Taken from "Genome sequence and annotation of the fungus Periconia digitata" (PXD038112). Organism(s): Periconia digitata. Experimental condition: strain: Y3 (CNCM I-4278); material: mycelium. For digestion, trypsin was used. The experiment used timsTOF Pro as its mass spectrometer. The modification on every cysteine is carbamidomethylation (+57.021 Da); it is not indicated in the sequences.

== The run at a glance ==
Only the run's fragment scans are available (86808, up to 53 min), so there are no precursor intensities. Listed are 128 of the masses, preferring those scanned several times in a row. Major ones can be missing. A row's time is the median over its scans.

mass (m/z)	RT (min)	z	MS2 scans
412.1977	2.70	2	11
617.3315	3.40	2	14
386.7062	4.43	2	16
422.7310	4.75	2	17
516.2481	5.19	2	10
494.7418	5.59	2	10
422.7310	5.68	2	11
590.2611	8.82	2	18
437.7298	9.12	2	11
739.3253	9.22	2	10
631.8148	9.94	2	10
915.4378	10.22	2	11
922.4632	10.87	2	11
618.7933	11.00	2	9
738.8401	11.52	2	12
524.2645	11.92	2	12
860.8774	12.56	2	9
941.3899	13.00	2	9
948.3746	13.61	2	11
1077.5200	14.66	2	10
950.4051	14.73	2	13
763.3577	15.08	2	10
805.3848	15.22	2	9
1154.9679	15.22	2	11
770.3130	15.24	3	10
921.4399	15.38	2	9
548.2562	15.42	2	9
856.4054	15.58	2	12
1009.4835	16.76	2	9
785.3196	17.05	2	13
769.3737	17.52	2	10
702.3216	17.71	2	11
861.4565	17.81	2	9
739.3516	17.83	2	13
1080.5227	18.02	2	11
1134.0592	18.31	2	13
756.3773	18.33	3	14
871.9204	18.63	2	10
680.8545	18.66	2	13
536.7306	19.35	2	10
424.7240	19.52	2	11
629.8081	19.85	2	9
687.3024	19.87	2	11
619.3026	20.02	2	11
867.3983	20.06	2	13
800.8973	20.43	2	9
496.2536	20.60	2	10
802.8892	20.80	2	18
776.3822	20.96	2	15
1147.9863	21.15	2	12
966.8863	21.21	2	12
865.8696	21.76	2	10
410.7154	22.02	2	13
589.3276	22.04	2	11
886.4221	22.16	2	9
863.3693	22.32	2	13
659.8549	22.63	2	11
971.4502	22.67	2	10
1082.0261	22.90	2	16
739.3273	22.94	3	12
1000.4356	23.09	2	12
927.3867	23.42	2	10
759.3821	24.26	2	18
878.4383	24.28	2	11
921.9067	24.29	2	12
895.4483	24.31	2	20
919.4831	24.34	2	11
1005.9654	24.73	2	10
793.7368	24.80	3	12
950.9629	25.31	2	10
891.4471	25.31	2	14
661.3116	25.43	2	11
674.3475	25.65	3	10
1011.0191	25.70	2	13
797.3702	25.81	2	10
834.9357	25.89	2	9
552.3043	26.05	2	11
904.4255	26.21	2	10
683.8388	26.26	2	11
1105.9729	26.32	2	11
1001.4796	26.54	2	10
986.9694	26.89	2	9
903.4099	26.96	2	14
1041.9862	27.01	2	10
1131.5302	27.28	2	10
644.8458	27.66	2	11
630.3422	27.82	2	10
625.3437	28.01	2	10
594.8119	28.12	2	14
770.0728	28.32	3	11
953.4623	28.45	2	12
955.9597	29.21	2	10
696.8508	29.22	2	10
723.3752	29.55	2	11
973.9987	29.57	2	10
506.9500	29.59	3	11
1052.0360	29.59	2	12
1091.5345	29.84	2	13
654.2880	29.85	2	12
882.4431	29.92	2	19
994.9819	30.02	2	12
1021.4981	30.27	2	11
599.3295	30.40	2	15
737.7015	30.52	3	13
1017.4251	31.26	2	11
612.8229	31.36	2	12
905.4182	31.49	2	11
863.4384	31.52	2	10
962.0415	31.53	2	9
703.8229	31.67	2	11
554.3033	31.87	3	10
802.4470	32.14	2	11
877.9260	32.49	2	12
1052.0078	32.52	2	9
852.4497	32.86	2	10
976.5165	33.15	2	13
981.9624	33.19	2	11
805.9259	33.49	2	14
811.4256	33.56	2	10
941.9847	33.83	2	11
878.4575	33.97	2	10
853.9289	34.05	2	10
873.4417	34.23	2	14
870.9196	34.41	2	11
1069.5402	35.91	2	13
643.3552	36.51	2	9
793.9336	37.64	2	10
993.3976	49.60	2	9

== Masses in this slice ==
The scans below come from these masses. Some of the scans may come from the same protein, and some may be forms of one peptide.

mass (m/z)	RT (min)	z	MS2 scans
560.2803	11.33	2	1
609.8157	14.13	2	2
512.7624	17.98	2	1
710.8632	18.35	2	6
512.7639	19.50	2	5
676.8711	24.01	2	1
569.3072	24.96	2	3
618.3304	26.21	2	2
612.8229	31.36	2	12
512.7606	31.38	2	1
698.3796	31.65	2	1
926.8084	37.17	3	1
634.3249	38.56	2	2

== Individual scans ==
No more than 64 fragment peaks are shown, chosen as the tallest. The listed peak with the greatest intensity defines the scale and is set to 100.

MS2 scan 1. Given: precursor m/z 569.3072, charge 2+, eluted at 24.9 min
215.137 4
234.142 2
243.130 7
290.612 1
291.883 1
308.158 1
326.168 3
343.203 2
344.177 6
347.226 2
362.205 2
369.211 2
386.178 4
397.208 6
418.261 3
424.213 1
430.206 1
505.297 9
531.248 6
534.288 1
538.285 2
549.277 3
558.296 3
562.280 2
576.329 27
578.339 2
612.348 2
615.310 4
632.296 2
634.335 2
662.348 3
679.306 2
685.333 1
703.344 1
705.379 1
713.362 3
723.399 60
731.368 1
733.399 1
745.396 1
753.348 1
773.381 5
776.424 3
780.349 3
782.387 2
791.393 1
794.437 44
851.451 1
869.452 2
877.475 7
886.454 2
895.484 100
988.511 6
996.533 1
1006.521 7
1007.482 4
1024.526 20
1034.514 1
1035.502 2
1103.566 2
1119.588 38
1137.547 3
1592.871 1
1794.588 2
Peptide call: LETAFASAISK
Match probability: 0.99
Also possible: -
Source protein: NAD(P)-binding protein (PDIGIT_LOCUS2719, A0A9W4XR56)
Annotation: a2 (215.137) | y2 (234.142) | b2 (243.130) | b3-H2O (326.168) | b3 (344.177) | y3 (347.226) | y7++ (362.205) | b4-H2O (397.208) | y4 (418.261) | y5 (505.297) | a5 (534.288) | b5 (562.280) | y6 (576.329) | b6-H2O (615.310) | y7-H2O (705.379) | y7 (723.399) | b8-H2O (773.381) | y8-H2O (776.424) | b8 (791.393) | y8 (794.437) | y9-H2O (877.475) | b9-H2O (886.454) | y9 (895.484) | y10-H2O (1006.521) | y10-NH3 (1007.482) | y10 (1024.526)

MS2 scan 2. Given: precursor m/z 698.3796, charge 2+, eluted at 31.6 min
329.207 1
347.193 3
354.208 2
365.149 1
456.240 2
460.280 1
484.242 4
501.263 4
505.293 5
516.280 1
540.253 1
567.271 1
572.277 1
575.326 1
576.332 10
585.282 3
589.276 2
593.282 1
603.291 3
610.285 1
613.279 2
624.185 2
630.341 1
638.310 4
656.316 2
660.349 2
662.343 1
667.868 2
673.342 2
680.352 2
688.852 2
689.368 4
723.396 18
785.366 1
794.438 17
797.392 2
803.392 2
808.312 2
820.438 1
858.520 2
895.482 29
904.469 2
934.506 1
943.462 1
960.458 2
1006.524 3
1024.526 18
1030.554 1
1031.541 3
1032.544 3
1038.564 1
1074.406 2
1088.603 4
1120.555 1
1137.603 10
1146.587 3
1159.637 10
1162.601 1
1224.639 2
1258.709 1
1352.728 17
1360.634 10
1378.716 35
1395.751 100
Relative to scan 1, the neutral mass is about 258.14 Da heavier. The peaks in common include that scan's y5, y6, y7, y8, y9 and y10. Shifted by that mass: scan 1's b2 to 501.263 (b4 here).
Peptide call: [+43.0058]-KSLETAFASAISK
Match probability: 0.90
Also possible: -
Source protein: NAD(P)-binding protein (PDIGIT_LOCUS2719, A0A9W4XR56)
Annotation: b3-H2O (354.208) | b4-NH3 (484.242) | b4 (501.263) | y5 (505.293) | y6 (576.332) | b5-NH3 (585.282) | b6-NH3 (656.316) | b6 (673.342) | precursor-H2O++ (689.368) | y7 (723.396) | y8 (794.438) | b7-NH3 (803.392) | y9 (895.482) | b9-H2O (960.458) | y10-H2O (1006.524) | y10 (1024.526) | y11 (1137.603) | b11 (1162.601) | y12 (1224.639)

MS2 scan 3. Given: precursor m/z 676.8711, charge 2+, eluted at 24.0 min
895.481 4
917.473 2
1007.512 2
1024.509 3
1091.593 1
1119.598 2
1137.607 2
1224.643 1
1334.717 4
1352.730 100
Compared with scan 2, this peptide measures about 43.02 Da lighter. Shared peaks include that scan's y9, y11 and y12. Moved by the same mass: that scan's b11 to 1119.598.
Peptide call: KSLETAFASAISK
Match probability: 0.90
Also possible: -
Source protein: NAD(P)-binding protein (PDIGIT_LOCUS2719, A0A9W4XR56)
Annotation: y9 (895.481) | b9-H2O (917.473) | y10-NH3 (1007.512) | b11 (1119.598) | y11 (1137.607) | y12 (1224.643)

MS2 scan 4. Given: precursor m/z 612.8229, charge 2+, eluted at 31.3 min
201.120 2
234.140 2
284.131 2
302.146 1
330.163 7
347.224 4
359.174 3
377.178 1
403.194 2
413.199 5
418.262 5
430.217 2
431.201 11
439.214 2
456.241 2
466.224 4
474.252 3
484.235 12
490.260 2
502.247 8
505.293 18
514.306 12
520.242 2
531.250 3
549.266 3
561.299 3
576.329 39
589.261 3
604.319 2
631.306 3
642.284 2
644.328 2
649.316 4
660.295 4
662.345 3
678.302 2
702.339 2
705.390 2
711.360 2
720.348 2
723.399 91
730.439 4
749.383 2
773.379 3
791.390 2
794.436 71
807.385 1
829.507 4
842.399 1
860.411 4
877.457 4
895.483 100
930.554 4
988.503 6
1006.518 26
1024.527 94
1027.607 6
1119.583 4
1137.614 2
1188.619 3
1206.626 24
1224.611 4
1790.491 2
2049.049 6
Against scan 1, the neutral mass is about 87.03 Da heavier. The peaks in common include scan 1's y3, y4, y5, y6, y7, y8, y9 and y10. Moved by the same mass: scan 1's b2 to 330.163 (b3 here), b5 to 649.316 (b6 here).
Peptide call: SLETAFASAISK
Match probability: 0.99
Also possible: -
Source protein: NAD(P)-binding protein (PDIGIT_LOCUS2719, A0A9W4XR56)
Annotation: b2 (201.120) | y2 (234.140) | b3 (330.163) | y3 (347.224) | internal-AFAS (377.178) | b4-H2O (413.199) | y4 (418.262) | a5 (474.252) | b5-H2O (484.235) | b5 (502.247) | y5 (505.293) | y6 (576.329) | precursor-NH3++ (604.319) | b6-H2O (631.306) | b6 (649.316) | b7-H2O (702.339) | y7-H2O (705.390) | b7 (720.348) | y7 (723.399) | y8 (794.436) | b8 (807.385) | b9-H2O (860.411) | y9-H2O (877.457) | y9 (895.483) | y10-H2O (1006.518) | y10 (1024.527) | y11-H2O (1119.583) | y11 (1137.614)

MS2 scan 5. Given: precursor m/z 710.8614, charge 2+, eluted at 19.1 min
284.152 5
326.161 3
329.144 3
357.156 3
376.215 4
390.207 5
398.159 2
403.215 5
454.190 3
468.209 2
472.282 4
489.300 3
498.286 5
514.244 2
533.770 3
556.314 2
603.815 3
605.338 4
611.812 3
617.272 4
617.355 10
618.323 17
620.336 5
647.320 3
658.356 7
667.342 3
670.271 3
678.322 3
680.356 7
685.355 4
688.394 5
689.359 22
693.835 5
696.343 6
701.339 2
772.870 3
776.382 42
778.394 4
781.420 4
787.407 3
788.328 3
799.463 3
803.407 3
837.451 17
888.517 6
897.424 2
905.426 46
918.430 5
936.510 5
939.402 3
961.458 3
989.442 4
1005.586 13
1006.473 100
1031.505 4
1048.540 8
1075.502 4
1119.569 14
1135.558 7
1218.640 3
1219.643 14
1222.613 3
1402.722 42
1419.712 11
Peptide call: TTVITESADISQR
Match probability: 0.99
Also possible: -
Source protein: NAD(P)-binding protein (PDIGIT_LOCUS2719, A0A9W4XR56)
Annotation: y3 (390.207) | b5-H2O (498.286) | y5 (618.323) | y6 (689.359) | y7 (776.382) | b8 (803.407) | y8 (905.426) | b9 (918.430) | y9-NH3 (989.442) | y9 (1006.473) | b10 (1031.505) | y10 (1119.569) | y11 (1218.640)

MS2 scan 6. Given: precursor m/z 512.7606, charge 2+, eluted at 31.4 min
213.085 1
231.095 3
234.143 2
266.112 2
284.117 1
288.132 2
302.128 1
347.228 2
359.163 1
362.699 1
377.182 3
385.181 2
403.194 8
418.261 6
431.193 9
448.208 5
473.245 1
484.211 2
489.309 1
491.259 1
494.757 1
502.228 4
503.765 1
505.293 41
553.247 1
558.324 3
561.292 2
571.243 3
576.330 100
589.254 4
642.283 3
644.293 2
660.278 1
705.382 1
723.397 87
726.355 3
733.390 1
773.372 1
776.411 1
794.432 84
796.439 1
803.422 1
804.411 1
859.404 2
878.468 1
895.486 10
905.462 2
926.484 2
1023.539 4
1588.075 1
Against scan 1, the neutral mass is about 113.09 Da lighter. Recurring here: scan 1's y2, y3, y4, y5, y6, y7, y8 and y9.
Peptide call: ETAFASAISK
Match probability: 0.99
Also possible: -
Source protein: NAD(P)-binding protein (PDIGIT_LOCUS2719, A0A9W4XR56)
Annotation: b2-H2O (213.085) | b2 (231.095) | y2 (234.143) | b3-H2O (284.117) | b3 (302.128) | y3 (347.228) | y4 (418.261) | b4-H2O (431.193) | b5-H2O (502.228) | precursor-H2O++ (503.765) | y5 (505.293) | y6-H2O (558.324) | y6 (576.330) | b6-H2O (589.254) | y7-H2O (705.382) | y7 (723.397) | b8-H2O (773.372) | y8 (794.432) | y9 (895.486)

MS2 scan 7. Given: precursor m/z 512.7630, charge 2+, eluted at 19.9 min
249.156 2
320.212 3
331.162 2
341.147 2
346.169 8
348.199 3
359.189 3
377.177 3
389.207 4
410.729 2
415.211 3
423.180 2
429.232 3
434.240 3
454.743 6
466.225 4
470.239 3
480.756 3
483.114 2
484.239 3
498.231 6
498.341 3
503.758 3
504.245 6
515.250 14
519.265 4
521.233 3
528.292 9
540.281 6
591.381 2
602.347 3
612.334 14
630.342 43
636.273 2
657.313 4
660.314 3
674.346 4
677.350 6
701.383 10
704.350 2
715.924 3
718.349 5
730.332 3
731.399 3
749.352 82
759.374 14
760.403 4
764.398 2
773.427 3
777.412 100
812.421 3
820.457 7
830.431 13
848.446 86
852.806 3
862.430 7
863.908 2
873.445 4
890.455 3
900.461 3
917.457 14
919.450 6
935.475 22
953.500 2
Peptide call: KSLETAFASA
Match probability: 0.98
Also possible: -
Source protein: NAD(P)-binding protein (PDIGIT_LOCUS2719, A0A9W4XR56)
Annotation: y4-H2O (377.177) | b7++ (389.207) | y5 (466.225) | precursor-H2O++ (503.758) | a6 (602.347) | b6-H2O (612.334) | b6 (630.342) | b7 (777.412) | b8-H2O (830.431) | b8 (848.446) | b9-H2O (917.457) | b9 (935.475)

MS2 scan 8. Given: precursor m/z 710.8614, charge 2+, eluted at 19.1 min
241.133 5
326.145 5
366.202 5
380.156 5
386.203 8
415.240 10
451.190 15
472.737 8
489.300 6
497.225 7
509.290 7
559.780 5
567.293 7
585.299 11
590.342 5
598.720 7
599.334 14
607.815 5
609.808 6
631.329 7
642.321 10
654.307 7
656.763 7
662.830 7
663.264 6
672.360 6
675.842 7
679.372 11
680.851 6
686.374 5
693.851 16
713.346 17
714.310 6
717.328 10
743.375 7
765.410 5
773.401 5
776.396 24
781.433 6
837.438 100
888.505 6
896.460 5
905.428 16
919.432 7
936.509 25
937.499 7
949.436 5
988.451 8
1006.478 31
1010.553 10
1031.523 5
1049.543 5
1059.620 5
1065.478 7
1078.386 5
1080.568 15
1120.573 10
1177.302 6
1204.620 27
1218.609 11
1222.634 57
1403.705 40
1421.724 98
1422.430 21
The same precursor as scan 5 and at about the same time. Recurring here: that scan's b10, y7, y8 and y9.
Peptide call: TTVITESADISQR
Match probability: 0.75
Also possible: -
Source protein: NAD(P)-binding protein (PDIGIT_LOCUS2719, A0A9W4XR56), if the peptide is right
Annotation: y11++ (609.808) | y7 (776.396) | y8 (905.428) | y9-H2O (988.451) | y9 (1006.478) | b10 (1031.523) | y11 (1218.609)

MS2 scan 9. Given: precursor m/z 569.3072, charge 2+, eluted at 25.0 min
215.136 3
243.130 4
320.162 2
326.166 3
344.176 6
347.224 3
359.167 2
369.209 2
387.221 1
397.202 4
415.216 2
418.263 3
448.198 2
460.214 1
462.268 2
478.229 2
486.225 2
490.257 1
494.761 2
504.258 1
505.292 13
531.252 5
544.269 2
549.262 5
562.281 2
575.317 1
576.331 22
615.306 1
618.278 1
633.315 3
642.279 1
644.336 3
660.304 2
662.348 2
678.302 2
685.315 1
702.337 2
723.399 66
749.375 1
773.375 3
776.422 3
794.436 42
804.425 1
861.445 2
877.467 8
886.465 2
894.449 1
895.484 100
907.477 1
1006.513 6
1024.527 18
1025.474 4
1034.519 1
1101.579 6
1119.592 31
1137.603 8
The same precursor as scan 1 and at about the same time. Recurring here: that scan's y3, y4, y5, y6, y7, y8, y9 and y10.
Peptide call: LETAFASAISK
Match probability: 0.99
Also possible: -
Source protein: NAD(P)-binding protein (PDIGIT_LOCUS2719, A0A9W4XR56)
Annotation: a2 (215.136) | b2 (243.130) | b3-H2O (326.166) | b3 (344.176) | y3 (347.224) | a4 (387.221) | b4-H2O (397.202) | b4 (415.216) | y4 (418.263) | y10-NH3++ (504.258) | y5 (505.292) | b5-H2O (544.269) | b5 (562.281) | y6 (576.331) | b6-H2O (615.306) | b6 (633.315) | b7-H2O (702.337) | y7 (723.399) | b8-H2O (773.375) | y8-H2O (776.422) | y8 (794.436) | y9-H2O (877.467) | b9-H2O (886.465) | y9 (895.484) | y10-H2O (1006.513) | y10 (1024.527) | precursor (1137.603)

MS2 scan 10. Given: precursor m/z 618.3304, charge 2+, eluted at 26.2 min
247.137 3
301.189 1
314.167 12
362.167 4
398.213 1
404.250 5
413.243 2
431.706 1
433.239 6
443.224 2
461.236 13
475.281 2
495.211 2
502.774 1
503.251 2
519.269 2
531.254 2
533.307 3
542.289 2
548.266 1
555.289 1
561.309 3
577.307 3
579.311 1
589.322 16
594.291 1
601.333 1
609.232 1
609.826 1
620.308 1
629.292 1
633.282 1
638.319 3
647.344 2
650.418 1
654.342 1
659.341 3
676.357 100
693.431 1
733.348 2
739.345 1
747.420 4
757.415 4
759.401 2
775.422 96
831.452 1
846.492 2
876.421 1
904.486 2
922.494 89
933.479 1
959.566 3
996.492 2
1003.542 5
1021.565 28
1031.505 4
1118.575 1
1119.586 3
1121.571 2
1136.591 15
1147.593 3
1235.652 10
Peptide call: VDVFVSNAGSLK
Match probability: 0.99
Also possible: -
Source protein: NAD(P)-binding protein (PDIGIT_LOCUS2719, A0A9W4XR56)
Annotation: b3 (314.167) | internal-DVF (362.167) | y4 (404.250) | a4 (433.239) | b4-H2O (443.224) | b4 (461.236) | y5 (475.281) | y10-NH3++ (502.774) | b5-H2O (542.289) | y6 (589.322) | precursor-NH3++ (609.826) | b6 (647.344) | y7-NH3 (659.341) | y7 (676.357) | y8-H2O (757.415) | y8 (775.422) | y9-H2O (904.486) | y9 (922.494) | y10-H2O (1003.542) | y10 (1021.565) | y11-H2O (1118.575) | y11-NH3 (1119.586) | y11 (1136.591) | precursor (1235.652)

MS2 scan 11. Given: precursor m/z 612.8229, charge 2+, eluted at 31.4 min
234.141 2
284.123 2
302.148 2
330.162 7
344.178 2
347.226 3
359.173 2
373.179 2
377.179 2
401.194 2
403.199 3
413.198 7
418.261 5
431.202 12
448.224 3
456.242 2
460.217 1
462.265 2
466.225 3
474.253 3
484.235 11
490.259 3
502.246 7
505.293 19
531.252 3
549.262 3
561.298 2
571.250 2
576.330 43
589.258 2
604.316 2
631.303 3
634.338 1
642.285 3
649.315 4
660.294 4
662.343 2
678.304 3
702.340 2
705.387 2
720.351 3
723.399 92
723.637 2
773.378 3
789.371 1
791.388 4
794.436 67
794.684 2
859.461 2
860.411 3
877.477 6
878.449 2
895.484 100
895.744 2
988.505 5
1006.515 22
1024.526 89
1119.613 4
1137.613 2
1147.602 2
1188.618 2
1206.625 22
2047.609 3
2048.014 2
Same precursor as scan 4 and at about the same time. Shared peaks include scan 4's y4, y5, y6, y7, y8, y9, y10 and y11.
Peptide call: SLETAFASAISK
Match probability: 0.99
Also possible: -
Source protein: NAD(P)-binding protein (PDIGIT_LOCUS2719, A0A9W4XR56)
Annotation: y2 (234.141) | b3 (330.162) | internal-LET (344.178) | y3 (347.226) | internal-AFAS (377.179) | b4-H2O (413.198) | y4 (418.261) | a5 (474.253) | b5-H2O (484.235) | b5 (502.246) | y5 (505.293) | y6 (576.330) | precursor-NH3++ (604.316) | b6-H2O (631.303) | b6 (649.315) | b7-H2O (702.340) | y7-H2O (705.387) | b7 (720.351) | y7 (723.399) | b8-H2O (789.371) | y8 (794.436) | b9-H2O (860.411) | y9-H2O (877.477) | y9-NH3 (878.449) | y9 (895.484) | y10-H2O (1006.515) | y10 (1024.526) | y11 (1137.613)

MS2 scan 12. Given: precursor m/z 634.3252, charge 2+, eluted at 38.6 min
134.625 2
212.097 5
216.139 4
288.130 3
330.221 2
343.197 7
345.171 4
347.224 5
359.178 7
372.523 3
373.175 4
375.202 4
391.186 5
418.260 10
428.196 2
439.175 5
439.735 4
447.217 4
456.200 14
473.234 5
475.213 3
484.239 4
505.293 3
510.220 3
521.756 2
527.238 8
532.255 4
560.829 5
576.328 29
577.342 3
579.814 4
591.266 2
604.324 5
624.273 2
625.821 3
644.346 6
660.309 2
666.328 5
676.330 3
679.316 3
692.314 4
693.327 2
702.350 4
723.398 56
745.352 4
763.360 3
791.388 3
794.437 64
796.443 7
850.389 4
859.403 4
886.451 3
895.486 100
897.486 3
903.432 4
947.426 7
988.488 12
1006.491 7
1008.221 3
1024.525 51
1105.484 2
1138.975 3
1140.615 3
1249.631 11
Against scan 4, the neutral mass is about 43.00 Da heavier. Shared peaks include scan 4's y3, y4, y5, y6, y7, y8, y9 and y10. Shifted by that mass: scan 4's b3 to 373.175, b6 to 692.314, b7 to 763.360, b8 to 850.389.
Peptide call: [+43.0058]-SLETAFASAISK
Match probability: 0.85
Also possible: -
Source protein: NAD(P)-binding protein (PDIGIT_LOCUS2719, A0A9W4XR56)
Annotation: internal-ASAI (343.197) | a3 (345.171) | y3 (347.224) | b3 (373.175) | y4 (418.260) | y9-NH3++ (439.735) | b4-H2O (456.200) | y5 (505.293) | b5-H2O (527.238) | y6 (576.328) | precursor-NH3++ (625.821) | b6 (692.314) | y7 (723.398) | b7-H2O (745.352) | b7 (763.360) | y8 (794.437) | b8 (850.389) | y9 (895.486) | b9-H2O (903.432) | y10 (1024.525)

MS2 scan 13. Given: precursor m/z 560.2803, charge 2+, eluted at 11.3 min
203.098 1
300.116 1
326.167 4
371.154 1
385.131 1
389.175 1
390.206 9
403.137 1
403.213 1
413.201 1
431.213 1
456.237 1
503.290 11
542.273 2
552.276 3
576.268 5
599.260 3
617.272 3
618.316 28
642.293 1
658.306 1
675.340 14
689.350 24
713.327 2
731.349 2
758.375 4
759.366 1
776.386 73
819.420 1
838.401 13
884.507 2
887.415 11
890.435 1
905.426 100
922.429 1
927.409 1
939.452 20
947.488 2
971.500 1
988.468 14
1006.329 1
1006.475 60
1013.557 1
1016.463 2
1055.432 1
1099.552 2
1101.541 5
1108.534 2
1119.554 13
Compared with scan 5, this peptide measures about 301.16 Da lighter. The peaks in common include scan 5's y3, y5, y6, y7, y8 and y9. Moved by the same mass: scan 5's b9 to 617.272 (b6 here).
Peptide call: ITESADISQR
Match probability: 0.99
Also possible: -
Source protein: NAD(P)-binding protein (PDIGIT_LOCUS2719, A0A9W4XR56)
Annotation: b3-H2O (326.167) | y3 (390.206) | a4 (403.213) | b4-H2O (413.201) | b4 (431.213) | y4 (503.290) | b6-H2O (599.260) | b6 (617.272) | y5 (618.316) | y6 (689.350) | y7-H2O (758.375) | y7-NH3 (759.366) | y7 (776.386) | y8-H2O (887.415) | y8 (905.426) | y9-H2O (988.468) | y9 (1006.475) | precursor (1119.554)

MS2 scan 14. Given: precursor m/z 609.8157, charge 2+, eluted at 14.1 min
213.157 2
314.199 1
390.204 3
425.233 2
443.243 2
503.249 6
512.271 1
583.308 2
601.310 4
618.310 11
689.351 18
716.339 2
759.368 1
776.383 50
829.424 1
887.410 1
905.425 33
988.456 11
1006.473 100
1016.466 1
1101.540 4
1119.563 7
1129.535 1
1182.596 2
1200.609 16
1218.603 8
Relative to scan 13, this peptide measures about 99.07 Da heavier. The peaks in common include scan 13's y3, y5, y6, y7, y8 and y9. Moved by the same mass: scan 13's b6 to 716.339 (b7 here).
Peptide call: VITESADISQR
Match probability: 0.99
Also possible: -
Source protein: NAD(P)-binding protein (PDIGIT_LOCUS2719, A0A9W4XR56)
Annotation: b2 (213.157) | b3 (314.199) | y3 (390.204) | b4-H2O (425.233) | b4 (443.243) | b5-H2O (512.271) | b6-H2O (583.308) | b6 (601.310) | y5 (618.310) | y6 (689.351) | b7 (716.339) | y7-NH3 (759.368) | y7 (776.383) | b8 (829.424) | y8-H2O (887.410) | y8 (905.425) | y9-H2O (988.456) | y9 (1006.473) | y10-H2O (1101.540) | y10 (1119.563)

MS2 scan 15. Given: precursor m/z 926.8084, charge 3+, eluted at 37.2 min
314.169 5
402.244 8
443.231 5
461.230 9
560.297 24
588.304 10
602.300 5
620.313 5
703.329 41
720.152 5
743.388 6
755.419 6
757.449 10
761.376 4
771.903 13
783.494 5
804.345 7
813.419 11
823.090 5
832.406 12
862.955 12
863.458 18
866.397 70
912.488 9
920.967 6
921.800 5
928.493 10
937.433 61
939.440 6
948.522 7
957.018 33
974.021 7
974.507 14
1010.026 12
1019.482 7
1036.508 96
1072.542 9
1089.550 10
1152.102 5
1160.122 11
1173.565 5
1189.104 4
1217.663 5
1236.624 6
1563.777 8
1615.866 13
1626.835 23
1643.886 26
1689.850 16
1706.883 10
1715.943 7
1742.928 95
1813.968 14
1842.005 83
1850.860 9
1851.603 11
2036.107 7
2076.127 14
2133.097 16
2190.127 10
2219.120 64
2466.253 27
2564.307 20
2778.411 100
Relative to scan 10, this peptide measures about 1542.76 Da heavier. Shared peaks include that scan's b3. Shifted by that mass: that scan's y7 to 2219.120 (y21 here), y10 to 2564.307 (y24 here).
Peptide call: VDVFVSNAGSLKPLDTVVAYDEGNLR
Match probability: 0.99
Also possible: -
Source protein: NAD(P)-binding protein (PDIGIT_LOCUS2719, A0A9W4XR56)
Annotation: b3 (314.169) | y3 (402.244) | b4-H2O (443.231) | b5 (560.297) | y5 (588.304) | y6 (703.329) | b7 (761.376) | b15++ (771.903) | b16-H2O++ (813.419) | b8 (832.406) | b17-H2O++ (862.955) | b17-NH3++ (863.458) | y7 (866.397) | b18-H2O++ (912.488) | y8 (937.433) | b19-NH3++ (948.522) | b19++ (957.018) | y18++ (974.021) | y9-NH3 (1019.482) | y9 (1036.508) | b11-NH3 (1072.542) | b11 (1089.550) | b23++ (1189.104) | b12 (1217.663) | y11 (1236.624) | a16 (1615.866) | b16-NH3 (1626.835) | b16 (1643.886) | y15 (1689.850) | b17 (1742.928) | b18 (1842.005) | b20 (2076.127) | y21 (2219.120) | y24 (2564.307) | precursor (2778.411)

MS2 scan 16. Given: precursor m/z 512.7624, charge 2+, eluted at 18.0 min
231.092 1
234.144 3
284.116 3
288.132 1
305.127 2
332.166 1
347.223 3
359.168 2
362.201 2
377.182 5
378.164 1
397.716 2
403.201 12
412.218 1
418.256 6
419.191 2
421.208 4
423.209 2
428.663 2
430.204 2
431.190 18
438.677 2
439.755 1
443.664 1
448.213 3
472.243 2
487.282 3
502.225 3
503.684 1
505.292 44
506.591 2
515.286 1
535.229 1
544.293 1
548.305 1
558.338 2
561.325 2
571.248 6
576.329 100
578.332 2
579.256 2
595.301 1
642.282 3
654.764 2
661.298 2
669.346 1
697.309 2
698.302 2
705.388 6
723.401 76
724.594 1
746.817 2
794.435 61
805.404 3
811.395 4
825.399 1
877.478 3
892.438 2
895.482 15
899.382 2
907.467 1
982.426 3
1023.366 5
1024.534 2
The same precursor as scan 6, but 13 min earlier. Recurring here: scan 6's y2, y3, y4, y5, y6, y7, y8 and y9.
Peptide call: ETAFASAISK
Match probability: 0.99
Also possible: -
Source protein: NAD(P)-binding protein (PDIGIT_LOCUS2719, A0A9W4XR56)
Annotation: b2 (231.092) | y2 (234.144) | b3-H2O (284.116) | y3 (347.223) | y7++ (362.201) | y8++ (397.716) | y4 (418.256) | b4-H2O (431.190) | y5-H2O (487.282) | b5-H2O (502.225) | y5 (505.292) | y6 (576.329) | y7-H2O (705.388) | y7 (723.401) | y8 (794.435) | y9-H2O (877.478) | y9 (895.482)

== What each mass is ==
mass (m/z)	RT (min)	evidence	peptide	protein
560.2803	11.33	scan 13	ITESADISQR	NAD(P)-binding protein (A0A9W4XR56)
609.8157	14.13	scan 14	VITESADISQR	NAD(P)-binding protein (A0A9W4XR56)
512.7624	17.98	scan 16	ETAFASAISK	NAD(P)-binding protein (A0A9W4XR56)
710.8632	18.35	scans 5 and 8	TTVITESADISQR	NAD(P)-binding protein (A0A9W4XR56)
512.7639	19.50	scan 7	KSLETAFASA	NAD(P)-binding protein (A0A9W4XR56)
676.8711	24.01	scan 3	KSLETAFASAISK	NAD(P)-binding protein (A0A9W4XR56)
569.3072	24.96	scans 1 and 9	LETAFASAISK	NAD(P)-binding protein (A0A9W4XR56)
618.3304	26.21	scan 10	VDVFVSNAGSLK	NAD(P)-binding protein (A0A9W4XR56)
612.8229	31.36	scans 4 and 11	SLETAFASAISK	NAD(P)-binding protein (A0A9W4XR56)
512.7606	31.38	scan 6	ETAFASAISK	NAD(P)-binding protein (A0A9W4XR56)
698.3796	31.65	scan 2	[+43.0058]-KSLETAFASAISK	NAD(P)-binding protein (A0A9W4XR56)
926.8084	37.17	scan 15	VDVFVSNAGSLKPLDTVVAYDEGNLR	NAD(P)-binding protein (A0A9W4XR56)
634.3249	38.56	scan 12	[+43.0058]-SLETAFASAISK	NAD(P)-binding protein (A0A9W4XR56)

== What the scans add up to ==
- Scans 1, 2, 3, 4, 5, 6, 7, 9, 10, 11, 12, 13, 14, 15 and 16: 10 peptides of NAD(P)-binding protein (PDIGIT_LOCUS2719, A0A9W4XR56). These scans cover residues 92-117 and 123-148 of its 295 residues. Scan 8 may belong here too.